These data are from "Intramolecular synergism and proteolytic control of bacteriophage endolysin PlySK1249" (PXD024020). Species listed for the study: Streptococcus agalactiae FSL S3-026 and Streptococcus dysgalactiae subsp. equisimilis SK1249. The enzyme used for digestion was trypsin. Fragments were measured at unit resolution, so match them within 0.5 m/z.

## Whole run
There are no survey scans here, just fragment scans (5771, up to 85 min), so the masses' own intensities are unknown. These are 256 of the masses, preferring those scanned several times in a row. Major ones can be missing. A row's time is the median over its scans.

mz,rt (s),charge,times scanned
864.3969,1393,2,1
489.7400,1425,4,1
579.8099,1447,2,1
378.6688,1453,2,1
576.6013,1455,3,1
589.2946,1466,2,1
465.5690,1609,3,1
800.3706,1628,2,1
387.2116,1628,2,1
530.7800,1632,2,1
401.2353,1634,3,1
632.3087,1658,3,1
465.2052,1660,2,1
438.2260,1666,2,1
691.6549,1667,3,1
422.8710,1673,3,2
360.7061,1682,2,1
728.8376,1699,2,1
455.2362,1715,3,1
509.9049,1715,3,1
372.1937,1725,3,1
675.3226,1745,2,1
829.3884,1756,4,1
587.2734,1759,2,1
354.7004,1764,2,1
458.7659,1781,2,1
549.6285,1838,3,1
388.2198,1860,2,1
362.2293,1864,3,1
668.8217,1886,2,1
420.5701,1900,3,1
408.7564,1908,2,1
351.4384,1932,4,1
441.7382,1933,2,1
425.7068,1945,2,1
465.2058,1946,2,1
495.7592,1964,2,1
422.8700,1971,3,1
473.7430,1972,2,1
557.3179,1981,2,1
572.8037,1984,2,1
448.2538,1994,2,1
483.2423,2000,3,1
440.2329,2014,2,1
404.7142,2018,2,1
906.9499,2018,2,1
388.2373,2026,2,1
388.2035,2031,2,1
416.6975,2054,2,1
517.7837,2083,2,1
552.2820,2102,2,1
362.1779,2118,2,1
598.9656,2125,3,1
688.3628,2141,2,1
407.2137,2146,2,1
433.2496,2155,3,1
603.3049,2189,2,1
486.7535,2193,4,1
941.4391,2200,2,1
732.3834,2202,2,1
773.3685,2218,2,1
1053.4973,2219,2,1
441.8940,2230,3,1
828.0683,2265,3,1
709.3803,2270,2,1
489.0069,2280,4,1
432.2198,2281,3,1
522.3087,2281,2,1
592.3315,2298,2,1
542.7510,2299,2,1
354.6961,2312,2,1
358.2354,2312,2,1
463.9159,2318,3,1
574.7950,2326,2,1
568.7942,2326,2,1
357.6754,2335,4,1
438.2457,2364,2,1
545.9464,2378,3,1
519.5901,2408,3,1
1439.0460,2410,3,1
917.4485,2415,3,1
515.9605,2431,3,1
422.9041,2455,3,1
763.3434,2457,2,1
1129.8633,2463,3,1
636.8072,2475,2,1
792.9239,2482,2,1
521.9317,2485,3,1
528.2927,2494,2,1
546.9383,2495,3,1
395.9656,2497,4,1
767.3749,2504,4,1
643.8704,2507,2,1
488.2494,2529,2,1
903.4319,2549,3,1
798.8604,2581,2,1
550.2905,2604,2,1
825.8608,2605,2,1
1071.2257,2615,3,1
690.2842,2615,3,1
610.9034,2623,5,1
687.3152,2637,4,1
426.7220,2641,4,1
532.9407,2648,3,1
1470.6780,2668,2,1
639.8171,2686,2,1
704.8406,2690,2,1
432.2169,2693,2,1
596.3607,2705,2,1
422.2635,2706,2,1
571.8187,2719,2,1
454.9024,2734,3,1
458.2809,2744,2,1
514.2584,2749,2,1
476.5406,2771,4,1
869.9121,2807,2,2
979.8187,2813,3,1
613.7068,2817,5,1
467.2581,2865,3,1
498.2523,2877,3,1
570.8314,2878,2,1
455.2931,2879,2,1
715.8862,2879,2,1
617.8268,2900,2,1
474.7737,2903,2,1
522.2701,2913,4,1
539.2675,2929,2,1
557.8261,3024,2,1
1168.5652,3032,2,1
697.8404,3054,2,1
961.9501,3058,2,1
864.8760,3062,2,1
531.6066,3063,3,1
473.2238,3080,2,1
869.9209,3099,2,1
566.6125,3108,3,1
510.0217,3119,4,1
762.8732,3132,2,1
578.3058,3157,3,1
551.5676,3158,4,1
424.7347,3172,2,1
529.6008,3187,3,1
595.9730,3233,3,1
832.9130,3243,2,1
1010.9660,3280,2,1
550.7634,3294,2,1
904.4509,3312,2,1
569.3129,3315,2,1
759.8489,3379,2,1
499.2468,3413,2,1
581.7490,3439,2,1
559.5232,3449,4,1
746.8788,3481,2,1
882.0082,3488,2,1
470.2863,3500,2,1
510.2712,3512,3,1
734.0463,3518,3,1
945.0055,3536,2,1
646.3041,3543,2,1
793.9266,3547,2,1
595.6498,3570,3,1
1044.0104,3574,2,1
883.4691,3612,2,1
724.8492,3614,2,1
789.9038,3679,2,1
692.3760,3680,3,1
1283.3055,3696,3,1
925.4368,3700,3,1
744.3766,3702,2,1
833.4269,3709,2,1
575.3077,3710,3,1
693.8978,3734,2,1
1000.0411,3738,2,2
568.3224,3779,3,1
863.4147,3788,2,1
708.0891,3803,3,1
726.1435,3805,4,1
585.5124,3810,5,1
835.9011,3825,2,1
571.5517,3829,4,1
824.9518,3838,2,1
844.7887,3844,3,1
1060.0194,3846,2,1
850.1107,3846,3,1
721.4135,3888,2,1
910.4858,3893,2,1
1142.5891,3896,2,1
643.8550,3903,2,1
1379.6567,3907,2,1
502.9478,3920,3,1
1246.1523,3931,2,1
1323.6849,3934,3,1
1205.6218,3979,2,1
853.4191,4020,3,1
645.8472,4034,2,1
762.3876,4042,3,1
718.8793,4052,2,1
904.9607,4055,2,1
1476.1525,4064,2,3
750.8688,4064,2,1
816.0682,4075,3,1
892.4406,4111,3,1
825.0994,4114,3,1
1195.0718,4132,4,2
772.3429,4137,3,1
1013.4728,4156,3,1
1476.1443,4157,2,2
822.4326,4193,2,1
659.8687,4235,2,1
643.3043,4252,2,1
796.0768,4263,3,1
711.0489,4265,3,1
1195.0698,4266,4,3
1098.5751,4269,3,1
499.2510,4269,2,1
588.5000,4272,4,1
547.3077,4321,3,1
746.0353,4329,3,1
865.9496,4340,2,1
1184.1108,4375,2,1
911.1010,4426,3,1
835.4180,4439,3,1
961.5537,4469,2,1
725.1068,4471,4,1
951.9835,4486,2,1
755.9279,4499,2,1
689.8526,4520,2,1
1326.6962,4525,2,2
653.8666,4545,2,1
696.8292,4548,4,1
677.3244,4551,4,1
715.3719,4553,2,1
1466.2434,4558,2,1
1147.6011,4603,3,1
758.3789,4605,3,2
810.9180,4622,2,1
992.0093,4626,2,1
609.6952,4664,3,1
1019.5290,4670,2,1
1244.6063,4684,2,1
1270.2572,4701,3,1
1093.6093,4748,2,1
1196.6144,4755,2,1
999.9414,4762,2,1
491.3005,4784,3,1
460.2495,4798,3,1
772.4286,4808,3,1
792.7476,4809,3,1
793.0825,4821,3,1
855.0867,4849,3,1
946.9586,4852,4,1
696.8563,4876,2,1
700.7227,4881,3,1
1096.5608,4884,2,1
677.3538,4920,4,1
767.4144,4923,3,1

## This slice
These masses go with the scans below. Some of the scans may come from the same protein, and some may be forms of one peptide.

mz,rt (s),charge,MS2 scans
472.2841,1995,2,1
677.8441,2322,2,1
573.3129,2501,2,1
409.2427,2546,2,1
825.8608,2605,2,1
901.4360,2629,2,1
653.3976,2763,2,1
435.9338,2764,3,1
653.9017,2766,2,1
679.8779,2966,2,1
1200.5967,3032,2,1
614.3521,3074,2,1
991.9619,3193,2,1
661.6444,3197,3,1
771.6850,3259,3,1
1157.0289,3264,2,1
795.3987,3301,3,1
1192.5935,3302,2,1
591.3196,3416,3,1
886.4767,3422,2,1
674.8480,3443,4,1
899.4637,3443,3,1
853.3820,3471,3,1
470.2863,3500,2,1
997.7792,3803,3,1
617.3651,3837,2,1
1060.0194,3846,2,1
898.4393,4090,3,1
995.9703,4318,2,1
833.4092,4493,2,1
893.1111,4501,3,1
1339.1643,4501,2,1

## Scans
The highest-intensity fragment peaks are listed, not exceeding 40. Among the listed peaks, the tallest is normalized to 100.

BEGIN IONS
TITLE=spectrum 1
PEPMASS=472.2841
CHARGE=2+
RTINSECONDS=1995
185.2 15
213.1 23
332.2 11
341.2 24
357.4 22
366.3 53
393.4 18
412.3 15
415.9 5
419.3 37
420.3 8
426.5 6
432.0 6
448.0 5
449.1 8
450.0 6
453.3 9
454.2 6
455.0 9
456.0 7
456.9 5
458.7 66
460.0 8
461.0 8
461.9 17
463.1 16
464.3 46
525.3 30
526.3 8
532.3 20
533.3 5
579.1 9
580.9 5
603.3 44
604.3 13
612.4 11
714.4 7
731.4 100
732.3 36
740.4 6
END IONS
ID: IVQALSQGK (confidence 99%)
Protein: 5'-nucleotidase (yhcR, A0A8B4RCY6)
Peak identities: 731.4: y7 | 366.3: y7++ | 603.3: y6 | 419.3: y4 | 732.3: y7 13C | 525.3: b5 | 341.2: b3 | 213.1: b2 | 532.3: y5 | 185.2: a2 | 412.3: b4 | 604.3: y6 13C | 332.2: y3 | 612.4: b6 | 526.3: b5 13C | 420.3: y4 13C | 714.4: y7-NH3 | 740.4: b7 | 533.3: y5 13C | 415.9: y8++

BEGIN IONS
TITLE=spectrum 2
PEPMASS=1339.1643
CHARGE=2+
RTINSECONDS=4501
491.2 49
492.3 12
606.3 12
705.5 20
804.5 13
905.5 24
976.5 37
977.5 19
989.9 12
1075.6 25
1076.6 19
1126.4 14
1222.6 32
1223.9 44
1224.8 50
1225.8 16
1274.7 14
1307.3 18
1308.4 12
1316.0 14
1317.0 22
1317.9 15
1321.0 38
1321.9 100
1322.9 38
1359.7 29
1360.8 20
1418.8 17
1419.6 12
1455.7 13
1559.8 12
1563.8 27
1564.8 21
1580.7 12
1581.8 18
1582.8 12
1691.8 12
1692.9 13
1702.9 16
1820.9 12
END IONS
ID: ETPVMAASAQQGFHFVATVVDSQTR (confidence 99%)
Protein: Cell surface protein (NCTC8181_00184, A0A0H1ULS8)
Peak identities: 491.2: y4 | 1223.9: y23++ | 976.5: y9 | 1222.6: y11 | 1359.7: y12 | 1563.8: y14 | 1075.6: y10 | 905.5: y8 | 1564.8: y14 13C | 1360.8: y12 13C | 705.5: y6 | 1076.6: y10 13C | 977.5: y9 13C | 1274.7: y24++ | 1126.4: y21++ | 1455.7: b14 | 1692.9: y15 13C | 804.5: y7 | 492.3: y4 13C | 1691.8: y15 | 606.3: y5

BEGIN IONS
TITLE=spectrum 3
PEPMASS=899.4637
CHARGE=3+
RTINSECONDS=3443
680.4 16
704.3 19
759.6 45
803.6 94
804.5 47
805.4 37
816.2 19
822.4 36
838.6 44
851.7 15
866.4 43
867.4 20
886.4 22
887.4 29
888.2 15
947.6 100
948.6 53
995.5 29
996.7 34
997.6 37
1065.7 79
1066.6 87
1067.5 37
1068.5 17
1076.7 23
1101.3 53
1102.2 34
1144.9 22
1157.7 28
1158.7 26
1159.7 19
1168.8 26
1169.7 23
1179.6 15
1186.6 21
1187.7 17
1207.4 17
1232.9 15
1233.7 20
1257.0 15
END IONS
ID: AIVVLAHVPATSKDDIAEGEAAEMMK (confidence 99%)
Protein: 5'-nucleotidase (yhcR, A0A8B4RCY6)
Peak identities: 947.6: y18++ | 803.6: b8 | 1066.6: y10 | 1065.7: y20++ | 1101.3: y21++ | 804.5: b8 13C | 759.6: b15++ | 866.4: y8 | 1067.5: y10 13C | 995.5: y9 | 1157.7: y22++ | 1144.9: b23++ | 867.4: y8 13C | 816.2: b16++ | 704.3: b7 | 1207.4: y23++ | 680.4: y6 | 1257.0: y24++ | 851.7: b17++ | 1179.6: y11

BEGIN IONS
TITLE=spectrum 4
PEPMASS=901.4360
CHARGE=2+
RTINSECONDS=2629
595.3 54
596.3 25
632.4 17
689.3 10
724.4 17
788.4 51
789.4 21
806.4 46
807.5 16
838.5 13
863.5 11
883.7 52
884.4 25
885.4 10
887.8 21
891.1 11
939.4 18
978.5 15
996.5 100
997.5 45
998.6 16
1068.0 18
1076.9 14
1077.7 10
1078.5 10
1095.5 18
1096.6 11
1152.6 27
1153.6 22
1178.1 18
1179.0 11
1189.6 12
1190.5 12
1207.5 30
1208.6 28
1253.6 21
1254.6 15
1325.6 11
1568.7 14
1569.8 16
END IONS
ID: AASFTATGVGTNEPTYSK (confidence 99%)
Protein: Cell surface protein (NCTC8181_00184, A0A0H1ULS8)
Peak identities: 996.5: y9 | 595.3: y5 | 788.4: b9-H2O | 806.4: b9 | 997.5: y9 13C | 1207.5: b13 | 1208.6: b13 13C | 1152.6: y11 | 596.3: y5 13C | 1153.6: y11 13C | 1253.6: y12 | 789.4: b9-H2O 13C | 1095.5: y10 | 939.4: y8 | 632.4: b7-H2O | 724.4: y6 | 1569.8: b16 13C | 807.5: b9 13C | 1254.6: y12 13C | 978.5: y9-H2O | 1568.7: b16 | 838.5: y7 | 1190.5: b13-NH3 | 1189.6: b13-H2O | 863.5: b10 | 1096.6: y10 13C | 689.3: b8-H2O

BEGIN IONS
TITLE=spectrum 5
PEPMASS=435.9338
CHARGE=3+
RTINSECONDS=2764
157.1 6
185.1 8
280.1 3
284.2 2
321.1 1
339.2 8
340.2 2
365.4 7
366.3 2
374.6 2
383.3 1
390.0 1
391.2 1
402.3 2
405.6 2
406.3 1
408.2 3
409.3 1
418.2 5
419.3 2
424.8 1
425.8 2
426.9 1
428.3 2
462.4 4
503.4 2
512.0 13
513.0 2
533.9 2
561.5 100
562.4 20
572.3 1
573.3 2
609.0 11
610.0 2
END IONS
Compared with scan 3, this peptide measures about 1390.59 Da lighter. Moved by the same mass, divided by the ion's charge: that scan's y22++ to 462.4 (y9++ here), y23++ to 512.0 (y10++ here), y24++ to 561.5 (y11++ here).
ID: AIVVLAHVPATSK (confidence 99%)
Protein: 5'-nucleotidase (yhcR, A0A8B4RCY6)
Peak identities: 561.5: y11++ | 512.0: y10++ | 609.0: y12-H2O++ | 185.1: b2 | 157.1: a2 | 462.4: y9++ | 402.3: b8++ | 374.6: y11+++

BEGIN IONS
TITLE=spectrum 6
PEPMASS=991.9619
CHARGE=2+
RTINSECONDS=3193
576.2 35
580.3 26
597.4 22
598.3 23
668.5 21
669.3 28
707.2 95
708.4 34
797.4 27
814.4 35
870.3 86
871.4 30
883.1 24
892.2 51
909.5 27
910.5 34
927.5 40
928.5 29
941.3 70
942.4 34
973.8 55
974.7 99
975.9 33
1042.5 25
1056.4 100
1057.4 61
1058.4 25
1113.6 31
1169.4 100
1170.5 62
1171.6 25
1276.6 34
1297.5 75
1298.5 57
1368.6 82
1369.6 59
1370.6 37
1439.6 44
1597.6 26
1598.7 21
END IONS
ID: VTNAGTAAQLDAYMDDAQK (confidence 99%)
Protein: 5'-nucleotidase (yhcR, A0A8B4RCY6)
Peak identities: 1169.4: y10 | 1056.4: y9 | 707.2: y6 | 870.3: y7 | 1368.6: y12 | 1297.5: y11 | 941.3: y8 | 1170.5: y10 13C | 1057.4: y9 13C | 1369.6: y12 13C | 1298.5: y11 13C | 892.2: y17++ | 1439.6: y13 | 927.5: b10 | 576.2: y5 | 814.4: b9 | 942.4: y8 13C | 1276.6: b13 | 708.4: y6 13C | 1113.6: b12 | 871.4: y7 13C | 928.5: b10 13C | 669.3: b8-NH3 | 797.4: b9-NH3 | 909.5: b10-H2O | 1597.6: y15 | 1042.5: b11 | 883.1: y17-H2O++ | 598.3: b7-NH3 | 597.4: b7-H2O | 1598.7: y15 13C

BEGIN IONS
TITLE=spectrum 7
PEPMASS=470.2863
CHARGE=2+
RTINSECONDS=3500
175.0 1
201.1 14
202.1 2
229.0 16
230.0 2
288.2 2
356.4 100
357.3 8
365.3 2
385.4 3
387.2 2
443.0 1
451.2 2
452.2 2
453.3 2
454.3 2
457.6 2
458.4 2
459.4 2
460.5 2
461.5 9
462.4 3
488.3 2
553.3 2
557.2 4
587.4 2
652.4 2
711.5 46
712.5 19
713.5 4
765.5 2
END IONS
ID: DIPNLVLR (confidence 98%)
Protein: 5'-nucleotidase (yhcR, A0A8B4RCY6)
Peak identities: 356.4: y6++ | 711.5: y6 | 712.5: y6 13C | 229.0: b2 | 201.1: a2 | 461.5: precursor-H2O++ | 652.4: b6 | 288.2: y2 | 765.5: b7 | 553.3: b5

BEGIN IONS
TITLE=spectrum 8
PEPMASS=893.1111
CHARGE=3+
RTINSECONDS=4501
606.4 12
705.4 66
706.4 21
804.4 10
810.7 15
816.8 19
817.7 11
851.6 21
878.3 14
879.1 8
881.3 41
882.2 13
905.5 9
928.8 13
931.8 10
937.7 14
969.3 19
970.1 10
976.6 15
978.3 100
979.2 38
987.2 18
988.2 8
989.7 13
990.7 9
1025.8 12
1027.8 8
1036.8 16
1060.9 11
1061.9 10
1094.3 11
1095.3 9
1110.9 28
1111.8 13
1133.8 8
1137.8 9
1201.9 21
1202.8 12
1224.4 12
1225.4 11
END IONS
The same neutral mass as scan 2, in a different charge state and at about the same time. Recurring here: scan 2's y5, y6, y7, y8 and y9.
ID: ETPVMAASAQQGFHFVATVVDSQTR (confidence 90%)
Protein: Cell surface protein (NCTC8181_00184, A0A0H1ULS8)
Peak identities: 978.3: b19-H2O++ | 705.4: y6 | 1201.9: b23++ | 706.4: y6 13C | 851.6: b16++ | 816.8: y23+++ | 987.2: b19++ | 1036.8: b20++ | 976.6: y9 | 989.7: y18++ | 1224.4: y23++ | 606.4: y5 | 1060.9: y20++ | 1094.3: b21++ | 804.4: y7 | 1137.8: b22++ | 905.5: y8 | 1027.8: b20-H2O++

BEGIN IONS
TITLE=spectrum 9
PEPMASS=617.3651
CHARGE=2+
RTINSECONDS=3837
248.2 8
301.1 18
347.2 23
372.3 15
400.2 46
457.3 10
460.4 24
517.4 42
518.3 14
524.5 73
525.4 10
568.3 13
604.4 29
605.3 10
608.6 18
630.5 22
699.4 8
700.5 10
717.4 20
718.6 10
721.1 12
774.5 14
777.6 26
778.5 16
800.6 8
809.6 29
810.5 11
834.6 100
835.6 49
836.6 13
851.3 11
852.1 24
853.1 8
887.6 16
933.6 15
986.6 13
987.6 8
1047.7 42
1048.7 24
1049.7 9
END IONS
ID: SVNVGFIGIVTK (confidence 99%)
Protein: 5'-nucleotidase (yhcR, A0A8B4RCY6)
Peak identities: 834.6: y8 | 524.5: y10++ | 835.6: y8 13C | 400.2: b4 | 517.4: y5 | 1047.7: y10 | 604.4: b6 | 777.6: y7 | 1048.7: y10 13C | 460.4: y4 | 347.2: y3 | 630.5: y6 | 717.4: b7 | 301.1: b3 | 608.6: precursor-H2O++ | 778.5: y7 13C | 887.6: b9 | 933.6: y9 | 372.3: a4 | 774.5: b8 | 518.3: y5 13C | 986.6: b10 | 605.3: b6 13C | 457.3: b5 | 718.6: b7 13C | 700.5: b7-NH3 | 248.2: y2 | 699.4: b7-H2O | 987.6: b10 13C

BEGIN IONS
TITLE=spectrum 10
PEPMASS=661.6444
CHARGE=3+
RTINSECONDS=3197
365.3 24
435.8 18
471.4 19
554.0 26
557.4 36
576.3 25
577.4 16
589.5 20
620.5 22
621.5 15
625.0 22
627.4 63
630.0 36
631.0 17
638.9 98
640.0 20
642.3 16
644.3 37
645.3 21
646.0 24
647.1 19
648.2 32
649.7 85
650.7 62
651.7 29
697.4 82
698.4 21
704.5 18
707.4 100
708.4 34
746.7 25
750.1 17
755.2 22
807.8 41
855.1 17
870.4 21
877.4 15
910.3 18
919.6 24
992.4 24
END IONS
Same neutral mass as scan 6, at another charge and at about the same time. Recurring here: that scan's y5, y6 and y7.
ID: VTNAGTAAQLDAYMDDAQK (confidence 90%)
Protein: 5'-nucleotidase (yhcR, A0A8B4RCY6)
Peak identities: 707.4: y6 | 638.9: b13++ | 649.7: y11++ | 557.4: b12++ | 630.0: b13-H2O++ | 708.4: y6 13C | 576.3: y5 | 870.4: y7 | 471.4: y8++ | 704.5: b14++ | 435.8: y7++ | 855.1: b17++

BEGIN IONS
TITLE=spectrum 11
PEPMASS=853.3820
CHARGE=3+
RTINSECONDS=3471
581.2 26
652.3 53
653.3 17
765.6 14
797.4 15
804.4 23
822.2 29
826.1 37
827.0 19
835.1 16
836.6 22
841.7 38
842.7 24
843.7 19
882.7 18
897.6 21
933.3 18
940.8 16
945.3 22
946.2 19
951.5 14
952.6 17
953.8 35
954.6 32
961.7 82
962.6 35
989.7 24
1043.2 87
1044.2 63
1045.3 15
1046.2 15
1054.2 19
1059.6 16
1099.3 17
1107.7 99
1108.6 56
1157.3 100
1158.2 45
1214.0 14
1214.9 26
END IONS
ID: MNVEYGTLGNHEFDEGLAEYNR (confidence 99%)
Protein: 5'-nucleotidase (yhcR, A0A8B4RCY6)
Peak identities: 1157.3: y20++ | 1107.7: y19++ | 1043.2: y18++ | 961.7: y17++ | 652.3: y5 | 826.1: y14++ | 953.8: b17++ | 822.2: y7 | 581.2: y4 | 989.7: b18++ | 804.4: b14++ or y7-H2O | 897.6: b16++ | 1054.2: b19++ | 933.3: y16++ or y8-H2O | 882.7: y15++ | 653.3: y5 13C | 797.4: y13++ | 1214.0: y21++ | 951.5: y8

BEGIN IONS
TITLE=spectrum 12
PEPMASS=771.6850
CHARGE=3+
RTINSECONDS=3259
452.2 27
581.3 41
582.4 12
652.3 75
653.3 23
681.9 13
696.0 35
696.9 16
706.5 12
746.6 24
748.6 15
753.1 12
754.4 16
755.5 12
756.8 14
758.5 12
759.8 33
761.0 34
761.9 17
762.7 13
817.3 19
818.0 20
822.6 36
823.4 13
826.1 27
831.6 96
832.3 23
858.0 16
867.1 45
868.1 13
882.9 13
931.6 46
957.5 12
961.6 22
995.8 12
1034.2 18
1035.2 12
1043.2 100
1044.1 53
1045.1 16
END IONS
Compared with scan 11, this peptide measures about 245.09 Da lighter. Recurring here: that scan's y4, y5, y7, y14++, y17++ and y18++. Shifted by that mass, divided by the ion's charge: scan 11's b17++ to 831.6 (b15++ here), b18++ to 867.1 (b16++ here), b19++ to 931.6 (b17++ here).
ID: VEYGTLGNHEFDEGLAEYNR (confidence 90%)
Protein: 5'-nucleotidase (yhcR, A0A8B4RCY6)
Peak identities: 1043.2: y18++ | 831.6: b15++ | 652.3: y5 | 931.6: b17++ | 867.1: b16++ | 581.3: y4 | 822.6: y7 | 696.0: y18+++ | 826.1: y14++ | 452.2: y3 | 746.6: b13++ | 653.3: y5 13C | 961.6: y17++ | 858.0: b16-H2O++ | 681.9: b12++ | 823.4: y7 13C | 582.4: y4 13C

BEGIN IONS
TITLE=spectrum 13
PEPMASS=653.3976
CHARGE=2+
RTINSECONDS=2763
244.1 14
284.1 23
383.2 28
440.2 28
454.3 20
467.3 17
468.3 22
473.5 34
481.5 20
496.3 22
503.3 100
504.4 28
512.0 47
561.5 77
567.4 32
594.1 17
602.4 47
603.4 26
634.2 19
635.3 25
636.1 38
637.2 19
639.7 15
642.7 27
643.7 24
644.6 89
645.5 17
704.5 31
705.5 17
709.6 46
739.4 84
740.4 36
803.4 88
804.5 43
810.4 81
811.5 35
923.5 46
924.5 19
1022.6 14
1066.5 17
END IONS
Against scan 3, this peptide measures about 1390.59 Da lighter. Shared peaks include scan 3's b7 and b8. Moved by the same mass, divided by the ion's charge: scan 3's y23++ to 512.0 (y10++ here), y24++ to 561.5 (y11++ here).
ID: AIVVLAHVPATSK (confidence 99%)
Protein: 5'-nucleotidase (yhcR, A0A8B4RCY6)
Peak identities: 503.3: y5 | 644.6: precursor-H2O++ | 803.4: b8 | 739.4: y7 | 810.4: y8 | 561.5: y11++ | 602.4: y6 | 512.0: y10++ | 923.5: y9 | 804.5: b8 13C | 740.4: y7 13C | 811.5: y8 13C | 567.4: b6 | 704.5: b7 | 504.4: y5 13C | 383.2: b4 | 284.1: b3 | 496.3: b5 | 468.3: a5 | 924.5: y9 13C | 705.5: b7 13C | 1022.6: y10

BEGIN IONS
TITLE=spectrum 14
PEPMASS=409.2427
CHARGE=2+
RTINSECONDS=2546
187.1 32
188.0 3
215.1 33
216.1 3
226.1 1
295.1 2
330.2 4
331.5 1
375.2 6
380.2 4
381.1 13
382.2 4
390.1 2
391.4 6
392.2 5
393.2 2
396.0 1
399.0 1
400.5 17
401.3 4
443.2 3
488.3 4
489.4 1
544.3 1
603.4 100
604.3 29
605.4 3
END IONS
ID: TIDITVR (confidence 98%)
Protein: Cell surface protein (NCTC8181_00184, A0A0H1ULS8)
Peak identities: 603.4: y5 | 215.1: b2 | 187.1: a2 | 604.3: y5 13C | 400.5: precursor-H2O++ | 375.2: y3 | 488.3: y4 | 330.2: b3 | 443.2: b4 | 489.4: y4 13C | 544.3: b5

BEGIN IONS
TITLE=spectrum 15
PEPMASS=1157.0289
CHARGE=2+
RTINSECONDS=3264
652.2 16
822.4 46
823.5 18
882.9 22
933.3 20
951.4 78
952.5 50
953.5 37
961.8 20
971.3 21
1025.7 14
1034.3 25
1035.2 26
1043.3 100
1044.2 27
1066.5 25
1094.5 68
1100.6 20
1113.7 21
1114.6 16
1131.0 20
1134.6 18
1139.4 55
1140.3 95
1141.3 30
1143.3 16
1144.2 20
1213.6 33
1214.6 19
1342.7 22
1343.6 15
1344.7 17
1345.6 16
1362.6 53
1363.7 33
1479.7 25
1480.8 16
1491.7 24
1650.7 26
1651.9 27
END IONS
Same neutral mass as scan 12, in a different charge state and at about the same time. The peaks in common include that scan's y5, y7, y17++ and y18++.
ID: VEYGTLGNHEFDEGLAEYNR (confidence 99%)
Protein: 5'-nucleotidase (yhcR, A0A8B4RCY6)
Peak identities: 1043.3: y18++ | 951.4: y8 | 1362.6: b12 | 952.5: y8 13C | 822.4: y7 | 1363.7: b12 13C | 1213.6: y10 | 1651.9: y14 13C | 1650.7: y14 | 1066.5: y9 | 1479.7: y12 | 1491.7: b13 | 1342.7: y11 | 933.3: y16++ | 1100.6: b10 | 961.8: y17++ | 1214.6: y10 13C | 823.5: y7 13C | 1344.7: b12-H2O | 652.2: y5 | 1480.8: y12 13C | 1343.6: y11 13C

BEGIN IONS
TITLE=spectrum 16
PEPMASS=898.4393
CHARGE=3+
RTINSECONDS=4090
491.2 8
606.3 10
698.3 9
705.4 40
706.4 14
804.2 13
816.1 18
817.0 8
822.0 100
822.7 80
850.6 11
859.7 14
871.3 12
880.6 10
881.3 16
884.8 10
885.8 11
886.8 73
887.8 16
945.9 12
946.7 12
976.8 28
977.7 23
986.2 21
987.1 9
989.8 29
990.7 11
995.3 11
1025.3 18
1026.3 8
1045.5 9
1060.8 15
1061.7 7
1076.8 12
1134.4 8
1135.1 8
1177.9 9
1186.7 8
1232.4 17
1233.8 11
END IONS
Compared with scan 2, this peptide measures about 15.98 Da heavier. Recurring here: that scan's y4, y5, y6 and y7. Moved by the same mass, divided by the ion's charge: that scan's y21++ to 1134.4.
ID: ETPVM(ox)AASAQQGFHFVATVVDSQTR (confidence 90%)
Protein: Cell surface protein (NCTC8181_00184, A0A0H1ULS8)
Peak identities: 822.0: y23+++ | 705.4: y6 | 989.8: y18++ | 986.2: b19-H2O++ | 1025.3: y19++ | 1232.4: y23++ | 1060.8: y20++ | 859.7: b16++ | 706.4: y6 13C | 804.2: y7 | 945.9: y17++ or b18++ | 995.3: b19++ | 850.6: b16-H2O++ | 606.3: y5 | 698.3: b7-H2O | 1134.4: y21++ | 491.2: y4

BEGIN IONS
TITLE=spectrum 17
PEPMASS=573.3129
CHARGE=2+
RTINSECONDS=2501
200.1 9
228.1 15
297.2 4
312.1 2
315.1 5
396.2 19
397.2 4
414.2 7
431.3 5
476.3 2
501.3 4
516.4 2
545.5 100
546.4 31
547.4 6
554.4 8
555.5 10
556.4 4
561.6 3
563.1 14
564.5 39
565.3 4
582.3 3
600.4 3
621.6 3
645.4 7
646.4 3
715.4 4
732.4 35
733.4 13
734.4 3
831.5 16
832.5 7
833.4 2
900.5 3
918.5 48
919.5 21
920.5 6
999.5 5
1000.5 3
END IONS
ID: NLSVSVDGQVK (confidence 99%)
Protein: Cell surface protein (NCTC8181_00184, A0A0H1ULS8)
Peak identities: 918.5: y9 | 564.5: precursor-H2O++ | 732.4: y7 | 919.5: y9 13C | 396.2: b4-H2O | 831.5: y8 | 228.1: b2 | 733.4: y7 13C | 200.1: a2 | 832.5: y8 13C | 645.4: y6 | 431.3: y4 | 999.5: b10 | 315.1: b3 | 501.3: b5 | 297.2: b3-H2O | 582.3: b6-H2O | 600.4: b6 | 1000.5: b10 13C | 646.4: y6 13C | 516.4: y10++

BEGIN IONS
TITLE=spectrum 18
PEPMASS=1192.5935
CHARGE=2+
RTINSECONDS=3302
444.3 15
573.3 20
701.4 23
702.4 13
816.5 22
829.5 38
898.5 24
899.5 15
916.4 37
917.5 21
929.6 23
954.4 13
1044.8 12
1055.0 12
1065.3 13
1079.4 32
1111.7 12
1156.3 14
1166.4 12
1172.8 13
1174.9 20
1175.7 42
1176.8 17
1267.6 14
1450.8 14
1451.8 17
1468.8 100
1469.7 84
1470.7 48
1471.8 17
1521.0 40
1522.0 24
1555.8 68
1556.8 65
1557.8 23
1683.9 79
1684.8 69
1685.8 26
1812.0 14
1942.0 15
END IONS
ID: VQAGDMVGASPANSGLLQDEPTVK (confidence 90%)
Protein: 5'-nucleotidase (yhcR, A0A8B4RCY6)
Peak identities: 1468.8: y14 | 1469.7: y14 13C | 1683.9: y17 | 1684.8: y17 13C | 1555.8: y15 | 1556.8: y15 13C | 829.5: b9 | 916.4: b10 | 1079.4: y22++ | 898.5: b10-H2O | 701.4: b7 | 929.6: y8 | 816.5: y7 | 917.5: b10 13C | 573.3: y5 | 1451.8: y14-NH3 | 444.3: y4 | 1812.0: b19 | 1450.8: y14-H2O | 1267.6: b14-H2O | 702.4: b7 13C

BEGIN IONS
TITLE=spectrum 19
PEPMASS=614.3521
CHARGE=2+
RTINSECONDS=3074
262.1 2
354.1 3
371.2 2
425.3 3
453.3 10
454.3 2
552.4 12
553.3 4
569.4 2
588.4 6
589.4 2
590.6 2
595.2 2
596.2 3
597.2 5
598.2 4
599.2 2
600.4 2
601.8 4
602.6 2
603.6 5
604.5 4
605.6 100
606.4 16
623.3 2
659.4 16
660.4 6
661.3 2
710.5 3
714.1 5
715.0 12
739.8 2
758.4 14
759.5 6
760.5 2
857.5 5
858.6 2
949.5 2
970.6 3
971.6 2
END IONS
ID: QEIVVANVIDK (confidence 99%)
Protein: 5'-nucleotidase (yhcR, A0A8B4RCY6)
Peak identities: 605.6: precursor-H2O++ | 659.4: y6 | 758.4: y7 | 552.4: b5-NH3 | 453.3: b4-NH3 | 759.5: y7 13C | 660.4: y6 13C | 588.4: y5 | 857.5: y8 | 553.3: b5-NH3 13C | 970.6: y9 | 354.1: b3-NH3 | 589.4: y5 13C | 454.3: b4-NH3 13C | 949.5: b9-NH3 | 858.6: y8 13C | 971.6: y9 13C | 623.3: b6-NH3 | 262.1: y2 | 569.4: b5 | 371.2: b3

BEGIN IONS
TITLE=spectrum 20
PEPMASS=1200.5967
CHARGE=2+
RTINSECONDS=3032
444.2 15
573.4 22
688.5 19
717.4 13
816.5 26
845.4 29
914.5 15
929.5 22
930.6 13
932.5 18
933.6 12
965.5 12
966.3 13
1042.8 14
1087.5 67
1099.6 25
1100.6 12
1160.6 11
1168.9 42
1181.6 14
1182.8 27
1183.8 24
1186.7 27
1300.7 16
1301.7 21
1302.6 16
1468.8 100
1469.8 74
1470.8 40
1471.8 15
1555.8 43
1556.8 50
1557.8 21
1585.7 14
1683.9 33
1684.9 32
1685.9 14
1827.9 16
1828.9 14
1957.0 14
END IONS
Against scan 18, the neutral mass is about 16.01 Da heavier. Shared peaks include that scan's y4, y5, y7, y8, y14, y15 and y17. Moved by the same mass, divided by the ion's charge: that scan's b7 to 717.4, b9 to 845.4, b10 to 932.5, b19 to 1827.9, y22++ to 1087.5.
ID: VQAGDM(ox)VGASPANSGLLQDEPTVK (confidence 99%)
Protein: 5'-nucleotidase (yhcR, A0A8B4RCY6)
Peak identities: 1468.8: y14 | 1469.8: y14 13C | 1087.5: y22++ | 1556.8: a17 | 1555.8: y15 | 1683.9: y17 | 1684.9: y17 13C | 845.4: b9 | 1186.7: y11 | 816.5: y7 | 1099.6: y10 | 929.5: y8 | 573.4: y5 | 1301.7: b14 | 688.5: y6 | 932.5: b10 | 1300.7: y12 | 1302.6: b14 13C | 1827.9: b19 | 914.5: b10-H2O | 444.2: y4 | 1471.8: b16 | 1042.8: y21-H2O++ or y9 | 1957.0: b20 | 1828.9: b19 13C | 930.6: y8 13C | 717.4: b7 | 933.6: b10 13C | 965.5: y19++

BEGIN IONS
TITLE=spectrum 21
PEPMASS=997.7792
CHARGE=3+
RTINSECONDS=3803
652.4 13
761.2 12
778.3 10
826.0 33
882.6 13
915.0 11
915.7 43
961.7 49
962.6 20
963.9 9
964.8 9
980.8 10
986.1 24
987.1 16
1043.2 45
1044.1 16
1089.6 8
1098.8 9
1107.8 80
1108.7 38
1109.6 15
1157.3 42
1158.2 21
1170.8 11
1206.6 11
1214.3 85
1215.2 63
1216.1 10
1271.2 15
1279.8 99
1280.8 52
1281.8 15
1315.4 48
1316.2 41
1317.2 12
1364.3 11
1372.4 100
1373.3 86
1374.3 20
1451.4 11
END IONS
Relative to scan 11, the neutral mass is about 433.19 Da heavier. Shared peaks include that scan's y5, y14++, y15++, y17++, y18++, y19++, y20++ and y21++. Shifted by that mass, divided by the ion's charge: that scan's b17++ to 1170.8 (b21++ here).
ID: TFNAMNVEYGTLGNHEFDEGLAEYNR (confidence 90%)
Protein: 5'-nucleotidase (yhcR, A0A8B4RCY6)
Peak identities: 1372.4: y24++ | 1279.8: y22++ | 1214.3: y21++ | 1107.8: y19++ | 961.7: y17++ | 1315.4: y23++ | 1043.2: y18++ | 1157.3: y20++ | 826.0: y14++ | 652.4: y5 | 882.6: y15++ | 1170.8: b21++ | 778.3: b7 | 963.9: b17++

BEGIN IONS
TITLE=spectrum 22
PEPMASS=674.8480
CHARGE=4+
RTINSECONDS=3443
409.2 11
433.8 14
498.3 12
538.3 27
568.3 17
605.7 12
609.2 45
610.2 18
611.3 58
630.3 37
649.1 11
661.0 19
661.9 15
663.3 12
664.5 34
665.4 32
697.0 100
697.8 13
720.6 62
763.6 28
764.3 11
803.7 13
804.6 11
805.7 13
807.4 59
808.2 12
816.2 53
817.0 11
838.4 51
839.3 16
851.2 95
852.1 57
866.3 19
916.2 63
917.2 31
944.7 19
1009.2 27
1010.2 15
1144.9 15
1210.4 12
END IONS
Same neutral mass as scan 3, at another charge and at about the same time. Recurring here: that scan's b16++, b23++ and y8.
ID: AIVVLAHVPATSKDDIAEGEAAEMMK (confidence 99%)
Protein: 5'-nucleotidase (yhcR, A0A8B4RCY6)
Peak identities: 697.0: b21+++ | 851.2: b25+++ or b17++ | 916.2: b18++ | 720.6: b22+++ | 611.3: b18+++ | 816.2: b16++ | 838.4: y24+++ | 609.2: y5 | 630.3: b19+++ | 763.6: b23+++ | 1009.2: b20++ | 538.3: y4 | 944.7: b19++ | 866.3: y8 | 610.2: y5 13C | 568.3: b17+++ | 1144.9: b23++ | 433.8: y8++ | 803.7: b8 or y15-H2O++ | 663.3: y6-NH3 | 498.3: y9++ | 1210.4: b24++ | 409.2: y3

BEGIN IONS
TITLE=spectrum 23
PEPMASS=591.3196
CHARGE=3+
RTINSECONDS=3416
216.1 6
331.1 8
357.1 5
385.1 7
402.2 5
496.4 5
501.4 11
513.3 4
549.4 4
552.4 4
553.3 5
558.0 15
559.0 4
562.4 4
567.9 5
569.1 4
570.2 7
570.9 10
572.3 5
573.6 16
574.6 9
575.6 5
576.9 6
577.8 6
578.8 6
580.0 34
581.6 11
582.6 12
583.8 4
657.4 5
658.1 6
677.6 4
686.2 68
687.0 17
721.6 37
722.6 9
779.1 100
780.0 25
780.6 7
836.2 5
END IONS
ID: TNDAGQAIFNNLPIKR (confidence 99%)
Protein: Cell surface protein (NCTC8181_00184, A0A0H1ULS8)
Peak identities: 779.1: y14++ | 686.2: y12++ | 721.6: y13++ | 573.6: b11++ | 558.0: y9++ or y15+++ | 501.4: y8++ | 331.1: b3 | 570.2: b6-NH3 | 385.1: b4-NH3 | 216.1: b2 | 657.4: y11++ | 836.2: y15++ | 402.2: b4 | 496.4: y4-NH3 | 513.3: y4

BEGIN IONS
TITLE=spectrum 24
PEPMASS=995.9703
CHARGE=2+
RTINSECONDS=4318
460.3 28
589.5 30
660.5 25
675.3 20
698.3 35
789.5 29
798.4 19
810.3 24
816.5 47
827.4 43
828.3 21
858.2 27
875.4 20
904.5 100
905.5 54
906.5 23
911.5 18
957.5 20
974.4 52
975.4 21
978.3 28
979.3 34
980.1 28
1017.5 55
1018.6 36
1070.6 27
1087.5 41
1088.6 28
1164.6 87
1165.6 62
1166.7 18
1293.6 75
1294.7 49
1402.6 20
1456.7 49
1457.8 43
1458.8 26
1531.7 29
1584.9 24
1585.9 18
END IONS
ID: NYEQYEFLDEAETIVK (confidence 99%)
Protein: 5'-nucleotidase (yhcR, A0A8B4RCY6)
Peak identities: 904.5: y8 | 1164.6: y10 | 1293.6: y11 | 1165.6: y10 13C | 1017.5: y9 | 905.5: y8 13C | 974.4: b7 | 1294.7: y11 13C | 1456.7: y12 | 827.4: b6 | 1457.8: y12 13C | 1087.5: b8 | 1018.6: y9 13C | 698.3: b5 | 589.5: y5 | 1531.7: b12 | 789.5: y7 | 1088.6: b8 13C | 460.3: y4 | 660.5: y6 | 1584.9: y13 | 810.3: b6-NH3 | 975.4: b7 13C | 828.3: b6 13C | 1402.6: b11 | 957.5: b7-NH3 | 1585.9: y13 13C

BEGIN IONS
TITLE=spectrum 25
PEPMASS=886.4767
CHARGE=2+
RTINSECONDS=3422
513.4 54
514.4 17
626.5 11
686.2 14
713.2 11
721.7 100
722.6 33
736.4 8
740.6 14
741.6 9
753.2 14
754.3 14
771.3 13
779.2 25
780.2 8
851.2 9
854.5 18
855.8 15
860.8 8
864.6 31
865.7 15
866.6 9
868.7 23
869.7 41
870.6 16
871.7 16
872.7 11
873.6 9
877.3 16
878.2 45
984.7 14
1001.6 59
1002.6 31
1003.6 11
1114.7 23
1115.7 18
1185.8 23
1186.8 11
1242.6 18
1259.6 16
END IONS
Same neutral mass as scan 23, at another charge and at about the same time. Shared peaks include scan 23's y4, y12++, y13++ and y14++.
ID: TNDAGQAIFNNLPIKR (confidence 99%)
Protein: Cell surface protein (NCTC8181_00184, A0A0H1ULS8)
Peak identities: 721.7: y13++ | 1001.6: y8 | 513.4: y4 | 1002.6: y8 13C | 779.2: y14++ | 1114.7: y9 | 1185.8: y10 | 854.5: y7 | 1115.7: y9 13C | 1242.6: b12-NH3 | 514.4: y4 13C | 877.3: precursor-H2O++ | 1259.6: b12 | 686.2: y12++ | 740.6: y6 | 771.3: b8 | 1186.8: y10 13C | 626.5: y5 | 741.6: y6 13C

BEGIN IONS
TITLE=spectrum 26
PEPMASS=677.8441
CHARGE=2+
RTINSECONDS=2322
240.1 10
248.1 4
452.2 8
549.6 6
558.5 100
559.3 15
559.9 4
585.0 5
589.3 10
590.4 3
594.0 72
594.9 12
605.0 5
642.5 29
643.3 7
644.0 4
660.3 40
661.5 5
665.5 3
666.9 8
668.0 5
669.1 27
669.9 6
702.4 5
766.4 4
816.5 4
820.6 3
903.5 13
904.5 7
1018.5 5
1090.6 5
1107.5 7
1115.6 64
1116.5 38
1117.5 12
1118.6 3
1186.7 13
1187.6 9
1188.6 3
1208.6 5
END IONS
ID: APAPDSNINNITK (confidence 90%)
Protein: 5'-nucleotidase (yhcR, A0A8B4RCY6)
Peak identities: 558.5: y10++ | 594.0: y11++ | 1115.6: y10 | 1116.5: y10 13C | 642.5: y12++ | 669.1: precursor-H2O++ | 1186.7: y11 | 903.5: y8 | 240.1: b3 | 589.3: y5 | 1187.6: y11 13C | 452.2: b5 | 1107.5: b11 | 904.5: y8 13C | 1208.6: b12 | 1018.5: y9 | 702.4: y6 | 1090.6: b11-NH3 | 766.4: b8 | 248.1: y2 | 816.5: y7 | 590.4: y5 13C

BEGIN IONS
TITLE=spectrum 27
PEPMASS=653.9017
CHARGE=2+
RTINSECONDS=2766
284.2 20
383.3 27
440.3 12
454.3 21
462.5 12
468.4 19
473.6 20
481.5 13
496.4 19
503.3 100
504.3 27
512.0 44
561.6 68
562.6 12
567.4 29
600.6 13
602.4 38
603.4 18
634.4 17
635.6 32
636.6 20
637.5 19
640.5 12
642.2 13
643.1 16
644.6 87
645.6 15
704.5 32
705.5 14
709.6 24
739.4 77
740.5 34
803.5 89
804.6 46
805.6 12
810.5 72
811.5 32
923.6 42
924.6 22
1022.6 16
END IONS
ID: AIVVLAHVPATSK at M+1 (confidence 99%)
Protein: 5'-nucleotidase (yhcR, A0A8B4RCY6)
Peak identities: 503.3: y5 | 803.5: b8 | 644.6: precursor-H2O++ | 739.4: y7 | 810.5: y8 | 561.6: y11++ | 804.6: b8 13C | 512.0: y10++ | 923.6: y9 | 602.4: y6 | 740.5: y7 13C | 811.5: y8 13C | 704.5: b7 | 567.4: b6 | 504.3: y5 13C | 383.3: b4 | 924.6: y9 13C | 284.2: b3 | 496.4: b5 | 468.4: a5 | 603.4: y6 13C | 1022.6: y10 | 705.5: b7 13C | 462.5: y9++

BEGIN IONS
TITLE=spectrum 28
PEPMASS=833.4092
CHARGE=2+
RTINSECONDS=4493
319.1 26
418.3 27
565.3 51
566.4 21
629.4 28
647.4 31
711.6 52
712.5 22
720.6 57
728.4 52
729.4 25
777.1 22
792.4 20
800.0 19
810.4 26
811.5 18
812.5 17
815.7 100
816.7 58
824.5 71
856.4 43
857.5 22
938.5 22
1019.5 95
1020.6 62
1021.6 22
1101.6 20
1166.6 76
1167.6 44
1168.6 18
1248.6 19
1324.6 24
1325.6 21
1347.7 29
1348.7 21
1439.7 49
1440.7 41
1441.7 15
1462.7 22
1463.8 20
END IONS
ID: LLDGTFYQYFVDGK (confidence 99%)
Protein: Cell surface protein (NCTC8181_00184, A0A0H1ULS8)
Peak identities: 1019.5: y8 | 1166.6: y9 | 824.5: precursor-H2O++ | 1020.6: y8 13C | 720.6: y12++ | 728.4: y6 | 565.3: y5 | 1439.7: y12 | 1167.6: y9 13C | 856.4: y7 | 1440.7: y12 13C | 647.4: b6 | 1347.7: b11 | 629.4: b6-H2O | 418.3: y4 | 319.1: y3 | 810.4: b7 | 729.4: y6 13C | 1324.6: y11 | 857.5: y7 13C | 1462.7: b12 | 938.5: b8 | 777.1: y13++ | 1348.7: b11 13C | 1325.6: y11 13C | 566.4: y5 13C | 792.4: b7-H2O | 1463.8: b12 13C | 1101.6: b9 | 1248.6: b10

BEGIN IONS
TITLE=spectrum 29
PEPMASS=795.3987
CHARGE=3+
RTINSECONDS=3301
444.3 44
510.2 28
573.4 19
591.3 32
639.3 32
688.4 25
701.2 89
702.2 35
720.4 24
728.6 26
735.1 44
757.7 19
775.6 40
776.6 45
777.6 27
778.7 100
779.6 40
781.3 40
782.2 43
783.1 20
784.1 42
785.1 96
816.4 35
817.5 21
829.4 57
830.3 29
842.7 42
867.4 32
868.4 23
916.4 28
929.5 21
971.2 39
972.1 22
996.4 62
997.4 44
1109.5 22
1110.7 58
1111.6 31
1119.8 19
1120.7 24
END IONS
Same neutral mass as scan 18, in a different charge state and at about the same time. The peaks in common include scan 18's b7, b9, b10, y4, y5, y7 and y8.
ID: VQAGDMVGASPANSGLLQDEPTVK (confidence 90%)
Protein: 5'-nucleotidase (yhcR, A0A8B4RCY6)
Peak identities: 778.7: y15++ | 785.1: b17++ | 701.2: b7 | 1110.7: b23-H2O++ | 829.4: b9 | 444.3: y4 | 735.1: y14++ | 842.7: y17++ | 971.2: b20++ | 816.4: y7 | 702.2: b7 13C | 830.3: b9 13C | 916.4: b10 | 728.6: b16++ | 688.4: y6 | 929.5: y8 | 817.5: y7 13C | 1119.8: b23++ | 573.4: y5

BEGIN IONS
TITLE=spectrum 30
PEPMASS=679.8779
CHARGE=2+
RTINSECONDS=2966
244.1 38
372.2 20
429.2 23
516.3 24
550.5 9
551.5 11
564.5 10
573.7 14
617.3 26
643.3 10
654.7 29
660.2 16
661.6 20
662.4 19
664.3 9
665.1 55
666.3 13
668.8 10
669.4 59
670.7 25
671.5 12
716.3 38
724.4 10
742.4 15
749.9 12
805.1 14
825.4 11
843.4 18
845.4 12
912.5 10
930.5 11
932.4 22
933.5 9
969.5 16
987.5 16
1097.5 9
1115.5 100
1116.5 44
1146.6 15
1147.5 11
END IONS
ID: LVTLSEVTSGQPK (confidence 99%)
Protein: Cell surface protein (NCTC8181_00184, A0A0H1ULS8)
Peak identities: 1115.5: b11 | 1116.5: b11 13C | 244.1: y2 | 716.3: y7 | 617.3: y6 | 670.7: precursor-H2O++ | 516.3: y5 | 429.2: y4 | 932.4: y9 | 372.2: y3 | 843.4: b8 | 987.5: b10 | 969.5: b10-H2O | 1146.6: y11 | 742.4: b7 | 573.7: y11++ | 845.4: y8 | 1147.5: y11 13C | 825.4: b8-H2O | 930.5: b9 | 724.4: b7-H2O | 643.3: b6 | 912.5: b9-H2O | 933.5: y9 13C | 1097.5: b11-H2O

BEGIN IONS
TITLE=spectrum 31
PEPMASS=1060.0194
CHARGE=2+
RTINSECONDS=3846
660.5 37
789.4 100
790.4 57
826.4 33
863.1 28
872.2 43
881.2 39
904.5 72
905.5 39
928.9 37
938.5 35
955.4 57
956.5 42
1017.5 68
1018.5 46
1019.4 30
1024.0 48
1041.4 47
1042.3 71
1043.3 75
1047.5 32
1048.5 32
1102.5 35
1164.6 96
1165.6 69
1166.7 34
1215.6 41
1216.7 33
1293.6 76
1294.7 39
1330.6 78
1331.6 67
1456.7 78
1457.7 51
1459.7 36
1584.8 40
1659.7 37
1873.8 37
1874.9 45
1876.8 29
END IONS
Against scan 24, the neutral mass is about 128.10 Da heavier. The peaks in common include scan 24's y6, y7, y8, y9, y10, y11, y12 and y13. Shifted by that mass: scan 24's b5 to 826.4 (b6 here), b6 to 955.4 (b7 here), b7 to 1102.5 (b8 here), b8 to 1215.6 (b9 here), b12 to 1659.7 (b13 here).
ID: KNYEQYEFLDEAETIVK (confidence 99%)
Protein: 5'-nucleotidase (yhcR, A0A8B4RCY6)
Peak identities: 789.4: y7 | 1164.6: y10 | 1456.7: y12 | 1330.6: b10 | 1293.6: y11 | 904.5: y8 | 1165.6: y10 13C | 1017.5: y9 | 1331.6: b10 13C | 955.4: b7 | 790.4: y7 13C | 1457.7: y12 13C | 1018.5: y9 13C | 1874.9: b15 13C | 956.5: b7 13C | 1215.6: b9 | 1584.8: y13 | 1294.7: y11 13C | 905.5: y8 13C | 1659.7: b13 | 1873.8: b15 | 660.5: y6 | 1459.7: b11 | 1102.5: b8 | 1216.7: b9 13C | 826.4: b6 | 1876.8: y15

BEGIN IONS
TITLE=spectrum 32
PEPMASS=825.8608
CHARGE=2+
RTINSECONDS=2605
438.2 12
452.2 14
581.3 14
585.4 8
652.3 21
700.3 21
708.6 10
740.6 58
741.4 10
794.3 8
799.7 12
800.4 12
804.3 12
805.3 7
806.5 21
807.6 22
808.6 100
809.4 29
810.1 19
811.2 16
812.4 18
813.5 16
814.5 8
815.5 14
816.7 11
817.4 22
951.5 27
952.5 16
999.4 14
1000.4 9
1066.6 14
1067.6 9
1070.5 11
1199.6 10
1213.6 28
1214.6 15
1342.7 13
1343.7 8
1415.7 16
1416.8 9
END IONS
Relative to scan 12, the neutral mass is about 662.33 Da lighter. Recurring here: that scan's y3, y4 and y5.
ID: GNHEFDEGLAEYNR (confidence 99%)
Protein: 5'-nucleotidase (yhcR, A0A8B4RCY6)
Peak identities: 740.6: y12++ | 1213.6: y10 | 951.5: y8 | 652.3: y5 | 700.3: b6 | 952.5: y8 13C | 1214.6: y10 13C | 452.2: y3 | 1066.6: y9 | 999.4: b9 | 581.3: y4 | 1342.7: y11 | 438.2: b4 | 1070.5: b10 | 1199.6: b11 | 1067.6: y9 13C | 1000.4: b9 13C | 1343.7: y11 13C | 585.4: b5

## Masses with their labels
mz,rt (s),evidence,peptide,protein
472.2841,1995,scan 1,IVQALSQGK,yhcR
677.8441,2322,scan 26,APAPDSNINNITK,yhcR
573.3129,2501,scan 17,NLSVSVDGQVK,Cell surface protein (A0A0H1ULS8)
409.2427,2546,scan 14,TIDITVR,Cell surface protein (A0A0H1ULS8)
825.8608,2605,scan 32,GNHEFDEGLAEYNR,yhcR
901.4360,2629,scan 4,AASFTATGVGTNEPTYSK,Cell surface protein (A0A0H1ULS8)
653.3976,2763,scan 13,AIVVLAHVPATSK,yhcR
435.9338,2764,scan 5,AIVVLAHVPATSK,yhcR
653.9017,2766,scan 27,AIVVLAHVPATSK at M+1,yhcR
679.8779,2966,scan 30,LVTLSEVTSGQPK,Cell surface protein (A0A0H1ULS8)
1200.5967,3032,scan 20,VQAGDM(ox)VGASPANSGLLQDEPTVK,yhcR
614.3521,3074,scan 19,QEIVVANVIDK,yhcR
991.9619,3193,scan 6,VTNAGTAAQLDAYMDDAQK,yhcR
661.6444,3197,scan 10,VTNAGTAAQLDAYMDDAQK,yhcR
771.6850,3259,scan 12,VEYGTLGNHEFDEGLAEYNR,yhcR
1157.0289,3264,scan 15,VEYGTLGNHEFDEGLAEYNR,yhcR
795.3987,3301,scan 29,VQAGDMVGASPANSGLLQDEPTVK,yhcR
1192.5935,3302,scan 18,VQAGDMVGASPANSGLLQDEPTVK,yhcR
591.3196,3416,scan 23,TNDAGQAIFNNLPIKR,Cell surface protein (A0A0H1ULS8)
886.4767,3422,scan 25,TNDAGQAIFNNLPIKR,Cell surface protein (A0A0H1ULS8)
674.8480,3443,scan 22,AIVVLAHVPATSKDDIAEGEAAEMMK,yhcR
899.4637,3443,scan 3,AIVVLAHVPATSKDDIAEGEAAEMMK,yhcR
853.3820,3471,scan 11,MNVEYGTLGNHEFDEGLAEYNR,yhcR
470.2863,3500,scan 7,DIPNLVLR,yhcR
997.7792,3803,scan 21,TFNAMNVEYGTLGNHEFDEGLAEYNR,yhcR
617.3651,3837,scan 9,SVNVGFIGIVTK,yhcR
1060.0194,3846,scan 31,KNYEQYEFLDEAETIVK,yhcR
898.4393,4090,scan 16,ETPVM(ox)AASAQQGFHFVATVVDSQTR,Cell surface protein (A0A0H1ULS8)
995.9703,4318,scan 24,NYEQYEFLDEAETIVK,yhcR
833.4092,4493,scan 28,LLDGTFYQYFVDGK,Cell surface protein (A0A0H1ULS8)
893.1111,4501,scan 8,ETPVMAASAQQGFHFVATVVDSQTR,Cell surface protein (A0A0H1ULS8)
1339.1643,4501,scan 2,ETPVMAASAQQGFHFVATVVDSQTR,Cell surface protein (A0A0H1ULS8)

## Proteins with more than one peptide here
- Scans 1, 3, 5, 6, 7, 9, 10, 11, 12, 13, 15, 18, 19, 20, 21, 22, 24, 26, 27, 29, 31 and 32: 15 peptides of 5'-nucleotidase (yhcR, A0A8B4RCY6). These scans cover residues 57-75, 89-138, 144-156, 165-175, 198-234, 246-271 and 303-311 of its 690 residues.
- Scans 2, 4, 8, 14, 16, 17, 23, 25, 28 and 30: 7 peptides of Cell surface protein (NCTC8181_00184, A0A0H1ULS8). These scans cover residues 33-57, 63-75, 82-108, 122-139, 141-147 and 186-199 of its 512 residues.